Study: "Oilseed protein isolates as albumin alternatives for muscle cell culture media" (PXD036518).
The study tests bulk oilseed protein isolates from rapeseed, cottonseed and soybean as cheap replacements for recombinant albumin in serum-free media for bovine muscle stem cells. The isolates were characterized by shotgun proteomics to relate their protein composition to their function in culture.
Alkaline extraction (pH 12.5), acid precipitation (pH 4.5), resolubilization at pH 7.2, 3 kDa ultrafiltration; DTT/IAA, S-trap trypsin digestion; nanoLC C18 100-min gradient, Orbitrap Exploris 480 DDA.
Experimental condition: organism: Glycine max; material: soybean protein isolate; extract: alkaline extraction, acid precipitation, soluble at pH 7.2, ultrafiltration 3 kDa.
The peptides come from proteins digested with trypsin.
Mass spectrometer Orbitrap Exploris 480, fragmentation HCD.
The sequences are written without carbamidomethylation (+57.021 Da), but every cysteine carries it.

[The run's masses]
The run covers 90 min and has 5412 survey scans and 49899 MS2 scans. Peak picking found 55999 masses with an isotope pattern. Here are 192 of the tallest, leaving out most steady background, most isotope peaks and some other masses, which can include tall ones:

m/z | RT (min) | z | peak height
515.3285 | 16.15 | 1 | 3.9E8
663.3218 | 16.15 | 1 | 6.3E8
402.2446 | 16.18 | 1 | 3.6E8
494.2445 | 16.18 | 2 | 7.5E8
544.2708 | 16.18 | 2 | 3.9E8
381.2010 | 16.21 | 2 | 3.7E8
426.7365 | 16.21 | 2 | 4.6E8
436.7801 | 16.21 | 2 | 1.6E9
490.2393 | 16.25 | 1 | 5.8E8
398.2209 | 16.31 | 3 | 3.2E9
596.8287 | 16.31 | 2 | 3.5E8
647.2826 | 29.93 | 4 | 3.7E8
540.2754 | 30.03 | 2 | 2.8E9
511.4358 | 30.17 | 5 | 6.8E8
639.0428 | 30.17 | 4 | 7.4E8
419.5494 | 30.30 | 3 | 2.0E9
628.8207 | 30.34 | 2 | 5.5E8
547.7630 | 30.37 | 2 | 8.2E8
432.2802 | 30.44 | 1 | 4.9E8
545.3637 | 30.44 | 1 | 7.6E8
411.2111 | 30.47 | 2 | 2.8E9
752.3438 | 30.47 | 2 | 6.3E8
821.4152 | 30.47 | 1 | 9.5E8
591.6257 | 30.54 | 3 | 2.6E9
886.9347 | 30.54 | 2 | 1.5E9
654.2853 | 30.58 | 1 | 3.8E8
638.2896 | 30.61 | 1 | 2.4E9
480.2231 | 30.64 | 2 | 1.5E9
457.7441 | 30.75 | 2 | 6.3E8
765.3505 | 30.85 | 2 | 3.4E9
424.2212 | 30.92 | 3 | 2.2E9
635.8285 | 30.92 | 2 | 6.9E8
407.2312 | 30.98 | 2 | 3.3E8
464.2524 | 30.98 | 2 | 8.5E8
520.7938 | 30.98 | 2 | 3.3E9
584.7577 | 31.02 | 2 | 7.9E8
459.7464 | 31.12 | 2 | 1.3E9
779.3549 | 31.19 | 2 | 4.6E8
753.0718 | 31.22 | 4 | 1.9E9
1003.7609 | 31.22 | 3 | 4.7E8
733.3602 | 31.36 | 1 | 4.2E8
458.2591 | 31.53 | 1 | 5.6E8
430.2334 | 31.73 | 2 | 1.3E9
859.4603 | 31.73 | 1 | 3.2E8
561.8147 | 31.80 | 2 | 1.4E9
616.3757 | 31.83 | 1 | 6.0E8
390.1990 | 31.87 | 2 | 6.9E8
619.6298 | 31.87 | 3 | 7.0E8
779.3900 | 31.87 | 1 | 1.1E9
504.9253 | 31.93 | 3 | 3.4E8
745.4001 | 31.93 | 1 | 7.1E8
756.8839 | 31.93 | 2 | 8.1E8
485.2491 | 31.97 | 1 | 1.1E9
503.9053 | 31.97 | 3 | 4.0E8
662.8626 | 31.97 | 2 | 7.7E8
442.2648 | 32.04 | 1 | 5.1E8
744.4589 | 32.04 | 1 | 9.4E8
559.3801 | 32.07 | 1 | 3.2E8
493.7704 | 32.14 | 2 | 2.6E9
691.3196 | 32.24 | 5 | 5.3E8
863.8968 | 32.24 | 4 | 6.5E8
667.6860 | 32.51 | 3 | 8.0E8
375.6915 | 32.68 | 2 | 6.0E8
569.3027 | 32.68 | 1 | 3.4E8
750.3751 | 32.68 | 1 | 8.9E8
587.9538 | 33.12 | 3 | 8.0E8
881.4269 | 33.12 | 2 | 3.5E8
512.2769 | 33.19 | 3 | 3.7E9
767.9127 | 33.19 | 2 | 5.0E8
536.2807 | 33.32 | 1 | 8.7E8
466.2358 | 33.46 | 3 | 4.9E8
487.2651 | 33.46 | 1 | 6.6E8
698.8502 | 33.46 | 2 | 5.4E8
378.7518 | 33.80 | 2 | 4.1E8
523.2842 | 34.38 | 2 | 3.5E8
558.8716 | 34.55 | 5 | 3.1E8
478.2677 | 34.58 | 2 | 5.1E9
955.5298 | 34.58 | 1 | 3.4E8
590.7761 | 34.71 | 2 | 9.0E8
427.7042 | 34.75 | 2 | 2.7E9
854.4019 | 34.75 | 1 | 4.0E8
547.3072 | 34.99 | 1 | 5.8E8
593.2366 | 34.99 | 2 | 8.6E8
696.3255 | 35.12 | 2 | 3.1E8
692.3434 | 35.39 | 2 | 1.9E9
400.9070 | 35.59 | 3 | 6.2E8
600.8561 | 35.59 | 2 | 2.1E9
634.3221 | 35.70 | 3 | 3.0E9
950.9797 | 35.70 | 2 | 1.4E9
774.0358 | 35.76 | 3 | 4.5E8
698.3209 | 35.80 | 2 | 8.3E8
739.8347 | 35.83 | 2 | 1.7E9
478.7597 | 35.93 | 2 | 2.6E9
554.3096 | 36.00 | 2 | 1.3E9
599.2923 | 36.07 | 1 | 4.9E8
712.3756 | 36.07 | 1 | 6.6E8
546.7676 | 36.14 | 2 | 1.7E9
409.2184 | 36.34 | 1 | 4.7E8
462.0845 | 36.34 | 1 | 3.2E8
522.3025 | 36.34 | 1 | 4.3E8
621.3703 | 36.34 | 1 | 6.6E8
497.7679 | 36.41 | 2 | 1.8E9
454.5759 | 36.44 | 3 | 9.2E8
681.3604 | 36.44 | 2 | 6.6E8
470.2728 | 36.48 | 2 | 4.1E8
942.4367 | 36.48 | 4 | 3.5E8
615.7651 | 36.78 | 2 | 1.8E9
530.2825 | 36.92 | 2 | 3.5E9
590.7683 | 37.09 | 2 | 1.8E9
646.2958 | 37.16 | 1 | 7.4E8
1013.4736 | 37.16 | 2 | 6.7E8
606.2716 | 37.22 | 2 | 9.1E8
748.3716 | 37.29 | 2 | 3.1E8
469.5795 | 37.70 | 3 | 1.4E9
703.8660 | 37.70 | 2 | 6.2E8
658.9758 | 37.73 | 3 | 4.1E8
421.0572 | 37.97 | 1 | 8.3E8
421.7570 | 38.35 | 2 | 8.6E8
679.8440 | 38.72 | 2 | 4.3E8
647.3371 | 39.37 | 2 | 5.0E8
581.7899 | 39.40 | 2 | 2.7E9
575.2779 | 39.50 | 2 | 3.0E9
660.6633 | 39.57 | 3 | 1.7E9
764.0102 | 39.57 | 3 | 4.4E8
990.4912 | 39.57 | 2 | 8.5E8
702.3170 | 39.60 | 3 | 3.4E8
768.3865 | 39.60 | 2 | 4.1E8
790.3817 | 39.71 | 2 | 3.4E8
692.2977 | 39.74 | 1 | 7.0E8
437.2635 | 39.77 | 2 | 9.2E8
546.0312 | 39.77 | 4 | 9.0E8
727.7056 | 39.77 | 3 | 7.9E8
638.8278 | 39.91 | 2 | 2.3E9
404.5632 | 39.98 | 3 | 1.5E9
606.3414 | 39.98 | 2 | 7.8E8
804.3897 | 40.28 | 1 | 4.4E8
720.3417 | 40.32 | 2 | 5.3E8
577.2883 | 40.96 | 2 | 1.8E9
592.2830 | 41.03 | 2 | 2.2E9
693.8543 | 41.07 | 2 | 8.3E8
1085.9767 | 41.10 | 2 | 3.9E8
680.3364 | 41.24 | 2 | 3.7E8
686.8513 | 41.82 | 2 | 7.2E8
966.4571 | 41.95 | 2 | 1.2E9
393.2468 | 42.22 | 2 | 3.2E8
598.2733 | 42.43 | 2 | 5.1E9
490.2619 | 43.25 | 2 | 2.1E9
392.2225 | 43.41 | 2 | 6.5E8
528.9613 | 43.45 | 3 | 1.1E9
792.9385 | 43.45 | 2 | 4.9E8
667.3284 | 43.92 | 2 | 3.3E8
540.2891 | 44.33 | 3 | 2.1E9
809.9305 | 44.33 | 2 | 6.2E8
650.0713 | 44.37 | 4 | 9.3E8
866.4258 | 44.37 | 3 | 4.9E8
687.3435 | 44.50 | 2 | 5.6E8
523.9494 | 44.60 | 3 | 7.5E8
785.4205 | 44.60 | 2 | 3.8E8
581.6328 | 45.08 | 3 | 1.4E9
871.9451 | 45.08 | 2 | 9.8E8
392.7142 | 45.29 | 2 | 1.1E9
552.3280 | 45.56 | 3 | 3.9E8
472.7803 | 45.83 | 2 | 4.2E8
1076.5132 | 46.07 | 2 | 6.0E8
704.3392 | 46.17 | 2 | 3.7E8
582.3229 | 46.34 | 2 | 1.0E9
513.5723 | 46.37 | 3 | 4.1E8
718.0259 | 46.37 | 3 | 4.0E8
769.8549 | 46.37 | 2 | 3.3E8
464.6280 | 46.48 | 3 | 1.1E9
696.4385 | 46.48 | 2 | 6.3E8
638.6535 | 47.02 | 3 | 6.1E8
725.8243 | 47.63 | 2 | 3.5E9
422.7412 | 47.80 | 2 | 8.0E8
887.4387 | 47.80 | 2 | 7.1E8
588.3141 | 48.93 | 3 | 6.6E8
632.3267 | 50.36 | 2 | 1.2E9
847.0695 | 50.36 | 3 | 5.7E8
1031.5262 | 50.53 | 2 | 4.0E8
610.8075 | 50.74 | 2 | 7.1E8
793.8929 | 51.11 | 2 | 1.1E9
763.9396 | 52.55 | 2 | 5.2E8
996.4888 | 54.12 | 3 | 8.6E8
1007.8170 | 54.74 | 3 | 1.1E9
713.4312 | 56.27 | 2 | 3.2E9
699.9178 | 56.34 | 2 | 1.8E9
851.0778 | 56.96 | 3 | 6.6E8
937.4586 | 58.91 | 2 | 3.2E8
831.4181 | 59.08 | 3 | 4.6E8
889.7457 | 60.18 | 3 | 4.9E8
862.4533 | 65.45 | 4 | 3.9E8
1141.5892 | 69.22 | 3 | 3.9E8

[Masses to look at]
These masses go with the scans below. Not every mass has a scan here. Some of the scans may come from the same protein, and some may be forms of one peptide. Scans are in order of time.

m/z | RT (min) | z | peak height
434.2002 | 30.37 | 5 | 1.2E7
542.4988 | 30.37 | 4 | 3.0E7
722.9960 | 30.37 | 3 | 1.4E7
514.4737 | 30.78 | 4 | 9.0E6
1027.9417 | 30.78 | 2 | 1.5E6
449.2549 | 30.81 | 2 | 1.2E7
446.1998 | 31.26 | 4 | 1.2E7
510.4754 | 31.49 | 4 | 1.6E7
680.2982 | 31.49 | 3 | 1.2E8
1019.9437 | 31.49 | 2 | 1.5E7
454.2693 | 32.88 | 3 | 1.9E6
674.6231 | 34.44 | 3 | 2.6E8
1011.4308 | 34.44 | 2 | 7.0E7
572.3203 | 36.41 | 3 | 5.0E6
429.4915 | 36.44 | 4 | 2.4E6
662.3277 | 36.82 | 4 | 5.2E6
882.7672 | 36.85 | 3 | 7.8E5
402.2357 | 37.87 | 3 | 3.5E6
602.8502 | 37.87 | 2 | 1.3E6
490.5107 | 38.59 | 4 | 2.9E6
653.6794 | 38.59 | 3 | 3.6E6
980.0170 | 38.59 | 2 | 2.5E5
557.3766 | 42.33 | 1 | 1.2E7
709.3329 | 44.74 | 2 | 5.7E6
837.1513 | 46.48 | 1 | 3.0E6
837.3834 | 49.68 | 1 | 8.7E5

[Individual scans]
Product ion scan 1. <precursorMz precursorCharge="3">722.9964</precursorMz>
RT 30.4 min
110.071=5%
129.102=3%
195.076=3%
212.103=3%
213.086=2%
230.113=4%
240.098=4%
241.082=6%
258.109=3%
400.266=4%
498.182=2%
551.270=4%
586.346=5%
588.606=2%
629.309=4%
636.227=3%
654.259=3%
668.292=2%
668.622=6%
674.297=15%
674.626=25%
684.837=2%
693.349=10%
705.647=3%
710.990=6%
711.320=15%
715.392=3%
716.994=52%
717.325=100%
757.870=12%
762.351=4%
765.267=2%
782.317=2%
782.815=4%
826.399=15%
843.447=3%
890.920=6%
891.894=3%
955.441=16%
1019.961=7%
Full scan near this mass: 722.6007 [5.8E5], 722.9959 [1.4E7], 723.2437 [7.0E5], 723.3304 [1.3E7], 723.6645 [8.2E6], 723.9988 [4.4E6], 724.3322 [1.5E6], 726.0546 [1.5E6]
Matches:
#1 QEEEHEQREEQEWPRK 0.99
Source protein: Beta-conglycinin alpha subunit 1 (CG-3, P0DO16)
What each peak is: 400.266 = y3; 586.346 = y4; 715.392 = y5; 843.447 = y6; 551.270 = y8(2+); 693.349 = y10(2+); 757.870 = y11(2+); 826.399 = y12(2+); 890.920 = y13(2+); 955.441 = y14(2+); 1019.961 = y15(2+); 258.109 = b2; 129.102 = y1-H2O; 684.837 = y10-NH3(2+); 240.098 = b2-H2O; 241.082 = b2-NH3; 498.182 = b4-H2O; 636.227 = b5-NH3; 765.267 = b6-NH3; 654.259 = b10-NH3(2+); 782.317 = b12-H2O(2+); 782.815 = b12-NH3(2+); 230.113 = a2; 716.994 = precursor-H2O(3+); 717.325 = precursor-NH3(3+); 110.071 = imm H

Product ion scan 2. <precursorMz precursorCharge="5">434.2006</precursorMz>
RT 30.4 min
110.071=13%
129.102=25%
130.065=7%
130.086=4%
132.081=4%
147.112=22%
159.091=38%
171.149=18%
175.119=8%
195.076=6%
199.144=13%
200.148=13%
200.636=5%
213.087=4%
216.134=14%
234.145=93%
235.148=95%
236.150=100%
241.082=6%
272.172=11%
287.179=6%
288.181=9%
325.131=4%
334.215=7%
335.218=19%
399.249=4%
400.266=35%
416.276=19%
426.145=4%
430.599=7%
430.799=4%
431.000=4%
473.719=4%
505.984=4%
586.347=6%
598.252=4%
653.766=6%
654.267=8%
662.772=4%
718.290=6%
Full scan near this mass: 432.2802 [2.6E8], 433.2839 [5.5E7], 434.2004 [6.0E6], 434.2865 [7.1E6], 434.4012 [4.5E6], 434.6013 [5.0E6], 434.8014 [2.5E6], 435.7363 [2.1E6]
Matches:
#1 QEEEHEQREEQEWPRK 0.90
Source protein: Beta-conglycinin alpha subunit 1 (CG-3, P0DO16)
What each peak is: 147.112 = y1; 400.266 = y3; 200.636 = y3(2+); 586.347 = y4; 598.252 = b9(2+); 662.772 = b10(2+); 129.102 = y1-H2O; 130.086 = y1-NH3; 241.082 = b2-NH3; 653.766 = b10-H2O(2+); 718.290 = b11-NH3(2+); 430.599 = precursor-H2O(5+); 430.799 = precursor-NH3(5+); 110.071 = imm H; 159.091 = imm W; 431.000 = precursor-NH3(5+) isotope; 654.267 = b10-H2O(2+) isotope

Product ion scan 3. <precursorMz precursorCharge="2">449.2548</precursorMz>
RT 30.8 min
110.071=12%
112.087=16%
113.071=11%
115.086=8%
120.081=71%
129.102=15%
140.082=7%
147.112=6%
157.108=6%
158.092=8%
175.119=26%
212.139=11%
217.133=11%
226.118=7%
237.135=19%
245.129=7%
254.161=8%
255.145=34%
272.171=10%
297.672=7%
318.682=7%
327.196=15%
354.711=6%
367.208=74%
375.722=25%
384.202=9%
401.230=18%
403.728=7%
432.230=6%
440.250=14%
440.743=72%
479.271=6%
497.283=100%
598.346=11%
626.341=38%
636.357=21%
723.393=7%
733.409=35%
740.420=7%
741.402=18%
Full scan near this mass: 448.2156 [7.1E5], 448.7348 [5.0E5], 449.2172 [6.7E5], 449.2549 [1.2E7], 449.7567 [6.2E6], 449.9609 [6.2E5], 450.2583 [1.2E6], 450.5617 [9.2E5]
Matches:
#1 FPRPQPR 0.99
Source protein: Beta-conglycinin alpha subunit 1 (CG-3, P0DO16)
What each peak is: 175.119 = y1; 272.171 = y2; 497.283 = y4; 327.196 = y5(2+); 375.722 = y6(2+); 245.129 = b2; 401.230 = b3; 626.341 = b5; 723.393 = b6; 157.108 = y1-H2O; 158.092 = y1-NH3; 254.161 = y2-H2O; 255.145 = y2-NH3; 479.271 = y4-H2O; 636.357 = y5-NH3; 318.682 = y5-NH3(2+); 733.409 = y6-NH3; 367.208 = y6-NH3(2+); 384.202 = b3-NH3; 217.133 = a2; 598.346 = a5; 440.250 = precursor-H2O(2+); 440.743 = precursor-NH3(2+); 226.118 = internal-PQ; 112.087 = imm R-NH3; 120.081 = imm F

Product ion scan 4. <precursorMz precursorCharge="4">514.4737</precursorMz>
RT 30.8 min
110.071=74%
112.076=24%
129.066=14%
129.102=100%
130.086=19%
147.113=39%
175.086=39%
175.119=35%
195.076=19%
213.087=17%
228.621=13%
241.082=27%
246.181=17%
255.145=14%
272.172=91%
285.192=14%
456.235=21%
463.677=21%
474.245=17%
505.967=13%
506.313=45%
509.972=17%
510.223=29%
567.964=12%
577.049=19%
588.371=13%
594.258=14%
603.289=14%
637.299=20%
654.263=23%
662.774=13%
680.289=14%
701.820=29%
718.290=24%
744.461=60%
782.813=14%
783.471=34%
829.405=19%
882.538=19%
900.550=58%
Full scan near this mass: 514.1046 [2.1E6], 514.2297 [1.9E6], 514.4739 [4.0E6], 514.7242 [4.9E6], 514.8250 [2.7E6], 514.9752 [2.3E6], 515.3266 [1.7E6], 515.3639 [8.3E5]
Relative to scan 1, this peptide measures about 112.10 Da lighter. Shifted by that mass, divided by the ion's charge: scan 1's y4 to 474.245 (y3 here), y5 to 603.289 (y4 here), y10(2+) to 637.299 (y9(2+) here), y11(2+) to 701.820 (y10(2+) here).
Matches:
#1 QEEEHEQREEQEW(+15.99)PR 0.90
Source protein: Beta-conglycinin alpha subunit 1 (CG-3, P0DO16)
What each peak is: 175.119 = y1; 272.172 = y2; 474.245 = y3; 603.289 = y4; 637.299 = y9(2+); 701.820 = y10(2+); 662.774 = b10(2+); 255.145 = y2-NH3; 456.235 = y3-H2O; 241.082 = b2-NH3; 654.263 = b10-NH3(2+); 718.290 = b11-NH3(2+); 782.813 = b12-NH3(2+); 509.972 = precursor-H2O(4+); 510.223 = precursor-NH3(4+); 110.071 = imm H

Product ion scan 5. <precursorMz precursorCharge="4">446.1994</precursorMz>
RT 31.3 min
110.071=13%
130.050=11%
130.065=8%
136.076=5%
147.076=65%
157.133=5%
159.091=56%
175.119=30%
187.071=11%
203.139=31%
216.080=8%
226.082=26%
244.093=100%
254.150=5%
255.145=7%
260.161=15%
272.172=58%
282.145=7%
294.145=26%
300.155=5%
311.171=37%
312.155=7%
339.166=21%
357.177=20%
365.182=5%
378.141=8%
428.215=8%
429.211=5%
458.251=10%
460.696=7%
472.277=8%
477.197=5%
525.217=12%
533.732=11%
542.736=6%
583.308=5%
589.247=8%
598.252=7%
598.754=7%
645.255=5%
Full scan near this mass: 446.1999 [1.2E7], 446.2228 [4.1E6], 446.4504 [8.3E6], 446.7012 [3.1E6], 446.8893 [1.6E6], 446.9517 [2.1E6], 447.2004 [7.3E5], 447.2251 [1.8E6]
Matches:
#1 EEHEQREEQEWPR 0.80
Source protein: Beta-conglycinin alpha subunit 1 (CG-3, P0DO16), if the peptide is right
What each peak is: 175.119 = y1; 272.172 = y2; 458.251 = y3; 598.252 = b9(2+); 255.145 = y2-NH3; 378.141 = b3-H2O; 460.696 = b7-H2O(2+); 525.217 = b8-H2O(2+); 589.247 = b9-H2O(2+); 110.071 = imm H; 159.091 = imm W; 598.754 = b9(2+) isotope

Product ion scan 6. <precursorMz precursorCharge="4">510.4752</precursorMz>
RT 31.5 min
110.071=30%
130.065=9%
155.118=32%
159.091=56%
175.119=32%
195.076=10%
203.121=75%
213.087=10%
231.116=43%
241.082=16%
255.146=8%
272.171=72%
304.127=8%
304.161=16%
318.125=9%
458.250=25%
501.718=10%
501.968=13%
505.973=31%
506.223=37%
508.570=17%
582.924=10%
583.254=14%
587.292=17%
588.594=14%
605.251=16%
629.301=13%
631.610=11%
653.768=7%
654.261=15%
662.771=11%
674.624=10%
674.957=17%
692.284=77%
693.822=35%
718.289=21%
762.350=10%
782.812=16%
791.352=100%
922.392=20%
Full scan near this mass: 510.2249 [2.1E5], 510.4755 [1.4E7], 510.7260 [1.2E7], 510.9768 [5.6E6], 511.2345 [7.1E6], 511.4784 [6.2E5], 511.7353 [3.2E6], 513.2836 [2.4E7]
Compared with scan 4, the neutral mass is about 15.99 Da lighter. Shared peaks include scan 4's b10(2+), y1 and y2. Shifted by that mass, divided by the ion's charge: that scan's y3 to 458.250, y4 to 587.292, y9(2+) to 629.301, y10(2+) to 693.822.
Matches:
#1 QEEEHEQREEQEWPR 0.99
Source protein: Beta-conglycinin alpha subunit 1 (CG-3, P0DO16)
What each peak is: 175.119 = y1; 272.171 = y2; 458.250 = y3; 587.292 = y4; 629.301 = y9(2+); 693.822 = y10(2+); 762.350 = y11(2+); 508.570 = y11(3+); 662.771 = b10(2+); 255.146 = y2-NH3; 241.082 = b2-NH3; 318.125 = b5-H2O(2+); 653.768 = b10-H2O(2+); 654.261 = b10-NH3(2+); 718.289 = b11-NH3(2+); 782.812 = b12-NH3(2+); 505.973 = precursor-H2O(4+); 506.223 = precursor-NH3(4+); 110.071 = imm H; 159.091 = imm W
Likely also present: VMVSGEDER [z=2] - 231.116 = b2; 304.161 = y2; 605.251 = y5; 692.284 = y6; 791.352 = y7; 922.392 = y8

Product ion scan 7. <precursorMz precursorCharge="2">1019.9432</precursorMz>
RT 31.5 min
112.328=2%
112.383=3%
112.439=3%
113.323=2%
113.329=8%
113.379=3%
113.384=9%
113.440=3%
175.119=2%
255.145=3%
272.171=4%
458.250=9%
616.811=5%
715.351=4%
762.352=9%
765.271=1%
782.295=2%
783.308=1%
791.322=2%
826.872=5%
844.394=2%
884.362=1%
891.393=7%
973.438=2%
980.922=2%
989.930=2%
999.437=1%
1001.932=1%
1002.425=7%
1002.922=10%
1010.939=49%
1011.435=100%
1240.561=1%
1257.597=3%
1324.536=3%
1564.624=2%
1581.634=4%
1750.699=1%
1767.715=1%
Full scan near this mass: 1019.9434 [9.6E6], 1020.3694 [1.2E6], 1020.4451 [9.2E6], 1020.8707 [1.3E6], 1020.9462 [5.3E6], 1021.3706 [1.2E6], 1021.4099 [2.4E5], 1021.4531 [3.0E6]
Same neutral mass as scan 6, in a different charge state and at about the same time. Shared peaks include that scan's y1, y2, y3 and y11(2+).
Matches:
#1 QEEEHEQREEQEWPR 0.99
Source protein: Beta-conglycinin alpha subunit 1 (CG-3, P0DO16)
What each peak is: 175.119 = y1; 272.171 = y2; 458.250 = y3; 715.351 = y5; 844.394 = y6; 973.438 = y7; 1257.597 = y9; 762.352 = y11(2+); 826.872 = y12(2+); 891.393 = y13(2+); 782.295 = b6; 1324.536 = b10; 1581.634 = b12; 791.322 = b12(2+); 1767.715 = b13; 884.362 = b13(2+); 255.145 = y2-NH3; 1240.561 = y9-NH3; 765.271 = b6-NH3; 1564.624 = b12-NH3; 1750.699 = b13-NH3; 1010.939 = precursor-H2O(2+); 1011.435 = precursor-NH3(2+)

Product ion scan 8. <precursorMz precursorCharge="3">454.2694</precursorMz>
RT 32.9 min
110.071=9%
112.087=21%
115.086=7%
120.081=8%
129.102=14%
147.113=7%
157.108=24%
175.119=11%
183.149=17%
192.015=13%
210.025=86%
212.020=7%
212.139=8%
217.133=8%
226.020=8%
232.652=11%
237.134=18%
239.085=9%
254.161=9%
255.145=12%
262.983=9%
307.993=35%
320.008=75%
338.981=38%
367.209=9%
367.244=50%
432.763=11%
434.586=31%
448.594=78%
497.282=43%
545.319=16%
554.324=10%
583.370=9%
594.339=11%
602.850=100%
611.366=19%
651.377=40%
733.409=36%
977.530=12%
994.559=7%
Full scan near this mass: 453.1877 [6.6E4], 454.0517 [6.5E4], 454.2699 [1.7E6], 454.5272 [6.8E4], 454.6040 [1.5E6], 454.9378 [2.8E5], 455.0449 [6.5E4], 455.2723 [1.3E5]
Matches:
#1 RPIPFPRPQPR 0.99
Source protein: Beta-conglycinin alpha subunit 1 (CG-3, P0DO16)
What each peak is: 175.119 = y1; 497.282 = y4; 994.559 = y8; 554.324 = y9(2+); 602.850 = y10(2+); 254.161 = b2; 367.244 = b3; 232.652 = b4(2+); 611.366 = b5; 432.763 = b7(2+); 545.319 = b9(2+); 157.108 = y1-H2O; 255.145 = y2-NH3; 733.409 = y6-NH3; 367.209 = y6-NH3(2+); 977.530 = y8-NH3; 237.134 = b2-NH3; 594.339 = b5-NH3; 583.370 = a5; 448.594 = precursor-NH3(3+); 112.087 = imm R-NH3; 120.081 = imm F

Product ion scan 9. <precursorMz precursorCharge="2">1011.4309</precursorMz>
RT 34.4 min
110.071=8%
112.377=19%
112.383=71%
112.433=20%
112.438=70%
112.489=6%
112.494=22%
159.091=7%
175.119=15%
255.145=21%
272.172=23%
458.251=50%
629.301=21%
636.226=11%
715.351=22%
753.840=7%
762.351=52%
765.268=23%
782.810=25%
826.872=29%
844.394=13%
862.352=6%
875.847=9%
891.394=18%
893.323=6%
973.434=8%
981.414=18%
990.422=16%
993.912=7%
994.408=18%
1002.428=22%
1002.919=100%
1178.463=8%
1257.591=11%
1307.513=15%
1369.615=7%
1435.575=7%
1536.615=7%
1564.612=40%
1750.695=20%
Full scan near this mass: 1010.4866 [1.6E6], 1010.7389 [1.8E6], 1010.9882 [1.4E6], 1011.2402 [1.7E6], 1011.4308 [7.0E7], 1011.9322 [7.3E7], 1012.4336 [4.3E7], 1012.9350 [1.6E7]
Relative to scan 6, this peptide measures about 17.02 Da lighter. Recurring here: scan 6's y1, y2, y3, y9(2+) and y11(2+).
Matches:
#1 (-17.03)-QEEEHEQREEQEWPR 0.99
Source protein: Beta-conglycinin alpha subunit 1 (CG-3, P0DO16)
What each peak is: 175.119 = y1; 272.172 = y2; 458.251 = y3; 715.351 = y5; 844.394 = y6; 973.434 = y7; 1257.591 = y9; 629.301 = y9(2+); 762.351 = y11(2+); 826.872 = y12(2+); 891.394 = y13(2+); 636.226 = b5; 765.268 = b6; 893.323 = b7; 1178.463 = b9; 1307.513 = b10; 1435.575 = b11; 1564.612 = b12; 782.810 = b12(2+); 1750.695 = b13; 875.847 = b13(2+); 255.145 = y2-NH3; 1369.615 = y10-NH3; 753.840 = y11-NH3(2+); 1536.615 = a12; 1002.428 = precursor-H2O(2+); 1002.919 = precursor-NH3(2+); 110.071 = imm H; 159.091 = imm W

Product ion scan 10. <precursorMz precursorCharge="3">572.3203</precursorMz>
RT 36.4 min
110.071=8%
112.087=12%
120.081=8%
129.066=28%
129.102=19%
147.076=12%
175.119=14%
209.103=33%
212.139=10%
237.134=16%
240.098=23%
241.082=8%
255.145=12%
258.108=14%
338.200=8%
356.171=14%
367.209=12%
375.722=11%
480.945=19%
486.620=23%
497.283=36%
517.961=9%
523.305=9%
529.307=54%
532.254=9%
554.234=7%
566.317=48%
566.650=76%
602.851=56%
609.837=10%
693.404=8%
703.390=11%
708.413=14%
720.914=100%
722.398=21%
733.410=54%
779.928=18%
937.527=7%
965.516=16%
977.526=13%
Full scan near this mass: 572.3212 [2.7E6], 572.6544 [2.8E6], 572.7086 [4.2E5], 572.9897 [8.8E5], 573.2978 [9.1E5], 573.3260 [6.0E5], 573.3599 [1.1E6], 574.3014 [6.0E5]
Against scan 8, the neutral mass is about 354.15 Da heavier. Shared peaks include that scan's y1, y4 and y10(2+). Moved by the same mass, divided by the ion's charge: that scan's b5 to 965.516 (b8 here), b7(2+) to 609.837 (b10(2+) here), b9(2+) to 722.398 (b12(2+) here).
Matches:
#1 EQPRPIPFPRPQPR 0.90
Source protein: Beta-conglycinin alpha subunit 1 (CG-3, P0DO16)
What each peak is: 175.119 = y1; 497.283 = y4; 375.722 = y6(2+); 602.851 = y10(2+); 486.620 = y12(3+); 529.307 = y13(3+); 258.108 = b2; 965.516 = b8; 609.837 = b10(2+); 722.398 = b12(2+); 255.145 = y2-NH3; 733.410 = y6-NH3; 367.209 = y6-NH3(2+); 977.526 = y8-NH3; 720.914 = y12-NH3(2+); 240.098 = b2-H2O; 241.082 = b2-NH3; 703.390 = b6-H2O; 937.527 = a8; 566.317 = precursor-H2O(3+); 566.650 = precursor-NH3(3+); 112.087 = imm R-NH3; 120.081 = imm F

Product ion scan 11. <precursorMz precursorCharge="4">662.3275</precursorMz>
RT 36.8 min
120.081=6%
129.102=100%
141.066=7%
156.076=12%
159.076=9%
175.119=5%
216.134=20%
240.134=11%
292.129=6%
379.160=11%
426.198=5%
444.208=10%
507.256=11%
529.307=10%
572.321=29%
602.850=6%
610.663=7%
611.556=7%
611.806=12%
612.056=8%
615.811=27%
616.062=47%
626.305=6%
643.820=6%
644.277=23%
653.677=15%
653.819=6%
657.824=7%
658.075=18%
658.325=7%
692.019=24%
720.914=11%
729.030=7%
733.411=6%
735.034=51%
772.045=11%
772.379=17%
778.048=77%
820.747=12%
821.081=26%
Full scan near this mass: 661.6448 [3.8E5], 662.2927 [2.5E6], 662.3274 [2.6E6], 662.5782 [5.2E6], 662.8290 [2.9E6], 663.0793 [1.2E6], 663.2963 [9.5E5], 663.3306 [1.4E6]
Against scan 10, this peptide measures about 931.34 Da heavier. Shared peaks include that scan's y1, y10(2+) and y13(3+).
Matches:
#1 GEKEEDEDEQPRPIPFPRPQPR 0.90
Source protein: Beta-conglycinin alpha subunit 1 (CG-3, P0DO16)
What each peak is: 175.119 = y1; 602.850 = y10(2+); 529.307 = y13(3+); 572.321 = y14(3+); 610.663 = y15(3+); 653.677 = y16(3+); 692.019 = y17(3+); 735.034 = y18(3+); 778.048 = y19(3+); 820.747 = y20(3+); 615.811 = y20(4+); 444.208 = b4; 733.411 = y6-NH3; 720.914 = y12-NH3(2+); 426.198 = b4-H2O; 159.076 = a2; 657.824 = precursor-H2O(4+); 658.075 = precursor-NH3(4+); 120.081 = imm F; 616.062 = y20(4+) isotope; 658.325 = precursor-NH3(4+) isotope; 821.081 = y20(3+) isotope

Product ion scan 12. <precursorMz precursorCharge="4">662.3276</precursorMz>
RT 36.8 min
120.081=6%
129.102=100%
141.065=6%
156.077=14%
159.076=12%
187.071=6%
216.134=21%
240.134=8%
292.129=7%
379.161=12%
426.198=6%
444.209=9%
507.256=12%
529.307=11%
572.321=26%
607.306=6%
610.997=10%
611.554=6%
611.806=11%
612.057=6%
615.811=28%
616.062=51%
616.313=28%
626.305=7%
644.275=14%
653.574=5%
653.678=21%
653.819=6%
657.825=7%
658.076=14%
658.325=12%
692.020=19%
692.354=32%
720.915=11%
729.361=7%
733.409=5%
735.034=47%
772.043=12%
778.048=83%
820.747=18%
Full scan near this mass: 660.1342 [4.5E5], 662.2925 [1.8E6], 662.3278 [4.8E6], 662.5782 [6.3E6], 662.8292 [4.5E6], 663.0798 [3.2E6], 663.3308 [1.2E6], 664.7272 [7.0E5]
The same precursor as scan 11 and at about the same time. The peaks in common include that scan's y13(3+), y14(3+), y16(3+), y17(3+), y18(3+), y19(3+), y20(3+) and y20(4+).
Matches:
#1 GEKEEDEDEQPRPIPFPRPQPR 0.70
Source protein: Beta-conglycinin alpha subunit 1 (CG-3, P0DO16), if the peptide is right
What each peak is: 529.307 = y13(3+); 572.321 = y14(3+); 653.678 = y16(3+); 692.020 = y17(3+); 735.034 = y18(3+); 778.048 = y19(3+); 820.747 = y20(3+); 615.811 = y20(4+); 187.071 = b2; 444.209 = b4; 733.409 = y6-NH3; 720.915 = y12-NH3(2+); 426.198 = b4-H2O; 159.076 = a2; 657.825 = precursor-H2O(4+); 658.076 = precursor-NH3(4+); 120.081 = imm F; 616.062 = y20(4+) isotope; 616.313 = y20(4+) 2nd isotope; 658.325 = precursor-NH3(4+) isotope; 692.354 = y17(3+) isotope

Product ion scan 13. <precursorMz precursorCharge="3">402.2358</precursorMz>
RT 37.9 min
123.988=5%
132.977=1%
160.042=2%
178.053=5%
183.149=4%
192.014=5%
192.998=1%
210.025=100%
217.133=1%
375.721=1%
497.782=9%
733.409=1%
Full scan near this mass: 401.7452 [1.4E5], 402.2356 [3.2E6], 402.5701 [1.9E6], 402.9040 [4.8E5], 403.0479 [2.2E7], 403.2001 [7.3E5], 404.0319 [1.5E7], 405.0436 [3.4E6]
Matches:
#1 PIPFPRPQPR 0.60
Source protein: Beta-conglycinin alpha subunit 1 (CG-3, P0DO16), if the peptide is right
What each peak is: 375.721 = y6(2+); 497.782 = y8(2+); 733.409 = y6-NH3; 183.149 = a2

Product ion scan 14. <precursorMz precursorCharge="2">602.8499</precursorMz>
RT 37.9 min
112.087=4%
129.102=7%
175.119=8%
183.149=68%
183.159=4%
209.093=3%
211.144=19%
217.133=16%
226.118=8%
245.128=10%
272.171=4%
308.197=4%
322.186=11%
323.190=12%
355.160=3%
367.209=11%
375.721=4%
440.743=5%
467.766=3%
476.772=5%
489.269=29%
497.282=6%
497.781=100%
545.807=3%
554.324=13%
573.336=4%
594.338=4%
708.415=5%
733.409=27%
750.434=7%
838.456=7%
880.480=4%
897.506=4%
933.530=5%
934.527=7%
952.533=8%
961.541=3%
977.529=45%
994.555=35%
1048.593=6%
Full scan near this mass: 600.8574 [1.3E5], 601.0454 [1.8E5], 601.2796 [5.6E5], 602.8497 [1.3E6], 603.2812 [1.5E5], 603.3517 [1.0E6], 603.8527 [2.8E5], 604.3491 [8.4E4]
Relative to scan 8, the neutral mass is about 156.10 Da lighter. The peaks in common include scan 8's y1, y4, y8 and y9(2+). Shifted by that mass: that scan's b3 to 211.144 (b2 here).
Matches:
#1 PIPFPRPQPR 0.99
Source protein: Beta-conglycinin alpha subunit 1 (CG-3, P0DO16)
What each peak is: 175.119 = y1; 272.171 = y2; 497.282 = y4; 750.434 = y6; 375.721 = y6(2+); 897.506 = y7; 994.555 = y8; 497.781 = y8(2+); 554.324 = y9(2+); 211.144 = b2; 308.197 = b3; 708.415 = b6; 933.530 = b8; 733.409 = y6-NH3; 367.209 = y6-NH3(2+); 880.480 = y7-NH3; 440.743 = y7-NH3(2+); 977.529 = y8-NH3; 489.269 = y8-NH3(2+); 545.807 = y9-NH3(2+); 183.149 = a2; 594.338 = precursor-NH3(2+); 217.133 = internal-PF-CO; 226.118 = internal-PQ; 245.128 = internal-PF; 112.087 = imm R-NH3

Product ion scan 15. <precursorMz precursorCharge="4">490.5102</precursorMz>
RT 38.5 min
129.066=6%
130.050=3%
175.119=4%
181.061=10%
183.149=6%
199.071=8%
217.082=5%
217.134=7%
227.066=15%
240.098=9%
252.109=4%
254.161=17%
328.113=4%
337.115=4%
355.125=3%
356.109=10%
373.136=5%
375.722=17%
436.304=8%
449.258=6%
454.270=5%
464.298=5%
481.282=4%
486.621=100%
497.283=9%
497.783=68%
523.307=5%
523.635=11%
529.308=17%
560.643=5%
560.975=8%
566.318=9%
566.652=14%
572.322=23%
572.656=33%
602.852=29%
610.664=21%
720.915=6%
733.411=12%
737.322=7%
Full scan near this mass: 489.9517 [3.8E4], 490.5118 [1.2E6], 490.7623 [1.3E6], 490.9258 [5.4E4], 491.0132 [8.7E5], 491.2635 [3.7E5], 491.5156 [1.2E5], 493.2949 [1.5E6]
Compared with scan 10, the neutral mass is about 244.07 Da heavier. The peaks in common include scan 10's y1, y4, y6(2+), y10(2+), y12(3+) and y13(3+).
Matches:
#1 EDEQPRPIPFPRPQPR 0.99
Source protein: Beta-conglycinin alpha subunit 1 (CG-3, P0DO16)
What each peak is: 175.119 = y1; 497.283 = y4; 375.722 = y6(2+); 449.258 = y7(2+); 497.783 = y8(2+); 602.852 = y10(2+); 454.270 = y11(3+); 486.621 = y12(3+); 529.308 = y13(3+); 572.322 = y14(3+); 610.664 = y15(3+); 254.161 = y2-H2O; 733.411 = y6-NH3; 720.915 = y12-NH3(2+); 227.066 = b2-H2O; 356.109 = b3-H2O; 737.322 = b6-H2O; 217.082 = a2; 355.125 = internal-DEQ-H2O; 373.136 = internal-DEQ; 464.298 = internal-PRPI; 572.656 = y14(3+) isotope

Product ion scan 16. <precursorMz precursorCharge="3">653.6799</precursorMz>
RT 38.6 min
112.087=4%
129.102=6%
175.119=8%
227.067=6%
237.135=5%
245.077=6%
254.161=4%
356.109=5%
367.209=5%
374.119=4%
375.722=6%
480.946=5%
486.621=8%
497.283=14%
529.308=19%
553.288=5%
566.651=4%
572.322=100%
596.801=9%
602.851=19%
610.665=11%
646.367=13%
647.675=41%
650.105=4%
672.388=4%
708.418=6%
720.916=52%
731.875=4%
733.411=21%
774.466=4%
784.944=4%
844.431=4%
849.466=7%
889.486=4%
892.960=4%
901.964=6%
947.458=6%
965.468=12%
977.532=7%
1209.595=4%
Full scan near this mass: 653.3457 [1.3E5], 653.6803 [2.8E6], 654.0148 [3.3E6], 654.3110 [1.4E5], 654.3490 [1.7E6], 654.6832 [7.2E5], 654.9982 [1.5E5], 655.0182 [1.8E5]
Same neutral mass as scan 15, at another charge and at about the same time. The peaks in common include that scan's y1, y4, y6(2+), y10(2+), y13(3+), y14(3+) and y15(3+).
Matches:
#1 EDEQPRPIPFPRPQPR 0.99
Source protein: Beta-conglycinin alpha subunit 1 (CG-3, P0DO16)
What each peak is: 175.119 = y1; 497.283 = y4; 375.722 = y6(2+); 602.851 = y10(2+); 529.308 = y13(3+); 572.322 = y14(3+); 610.665 = y15(3+); 245.077 = b2; 374.119 = b3; 965.468 = b8; 1209.595 = b10; 731.875 = b12(2+); 844.431 = b14(2+); 892.960 = b15(2+); 254.161 = y2-H2O; 733.411 = y6-NH3; 367.209 = y6-NH3(2+); 977.532 = y8-NH3; 672.388 = y11-NH3(2+); 720.916 = y12-NH3(2+); 784.944 = y13-NH3(2+); 849.466 = y14-NH3(2+); 227.067 = b2-H2O; 356.109 = b3-H2O; 947.458 = b8-H2O; 647.675 = precursor-H2O(3+); 708.418 = internal-PRPIPF; 112.087 = imm R-NH3

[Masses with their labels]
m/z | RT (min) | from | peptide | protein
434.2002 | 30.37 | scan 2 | QEEEHEQREEQEWPRK | CG-3
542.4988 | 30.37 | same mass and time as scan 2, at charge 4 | QEEEHEQREEQEWPRK | CG-3
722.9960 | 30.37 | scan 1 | QEEEHEQREEQEWPRK | CG-3
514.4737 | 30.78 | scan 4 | QEEEHEQREEQEW(+15.99)PR | CG-3
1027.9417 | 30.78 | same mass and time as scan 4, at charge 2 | QEEEHEQREEQEW(+15.99)PR | CG-3
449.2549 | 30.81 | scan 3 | FPRPQPR | CG-3
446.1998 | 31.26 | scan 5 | EEHEQREEQEWPR (uncertain) | CG-3, if the peptide is right
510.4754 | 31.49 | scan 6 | QEEEHEQREEQEWPR | CG-3
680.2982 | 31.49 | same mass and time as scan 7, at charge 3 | QEEEHEQREEQEWPR | CG-3
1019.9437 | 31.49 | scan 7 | QEEEHEQREEQEWPR | CG-3
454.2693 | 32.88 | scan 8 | RPIPFPRPQPR | CG-3
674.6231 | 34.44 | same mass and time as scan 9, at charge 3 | (-17.03)-QEEEHEQREEQEWPR | CG-3
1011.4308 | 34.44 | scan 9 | (-17.03)-QEEEHEQREEQEWPR | CG-3
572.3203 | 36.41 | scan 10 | EQPRPIPFPRPQPR | CG-3
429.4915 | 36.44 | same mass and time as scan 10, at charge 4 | EQPRPIPFPRPQPR | CG-3
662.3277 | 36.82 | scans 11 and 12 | GEKEEDEDEQPRPIPFPRPQPR | CG-3
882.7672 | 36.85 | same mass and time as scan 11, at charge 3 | GEKEEDEDEQPRPIPFPRPQPR | CG-3
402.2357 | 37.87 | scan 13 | PIPFPRPQPR (uncertain) | CG-3, if the peptide is right
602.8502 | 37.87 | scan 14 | PIPFPRPQPR | CG-3
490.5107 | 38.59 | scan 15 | EDEQPRPIPFPRPQPR | CG-3
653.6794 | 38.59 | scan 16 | EDEQPRPIPFPRPQPR | CG-3
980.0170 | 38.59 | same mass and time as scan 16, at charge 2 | EDEQPRPIPFPRPQPR | CG-3
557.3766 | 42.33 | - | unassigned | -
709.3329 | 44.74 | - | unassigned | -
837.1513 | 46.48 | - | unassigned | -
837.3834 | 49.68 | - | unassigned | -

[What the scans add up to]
- Scans 1, 2, 3, 4, 6, 7, 8, 9, 10, 11, 14, 15 and 16: 8 peptides of Beta-conglycinin alpha subunit 1 (CG-3, P0DO16). These scans cover residues 91-128 of its 605 residues. Scans 5, 12 and 13 may belong here too.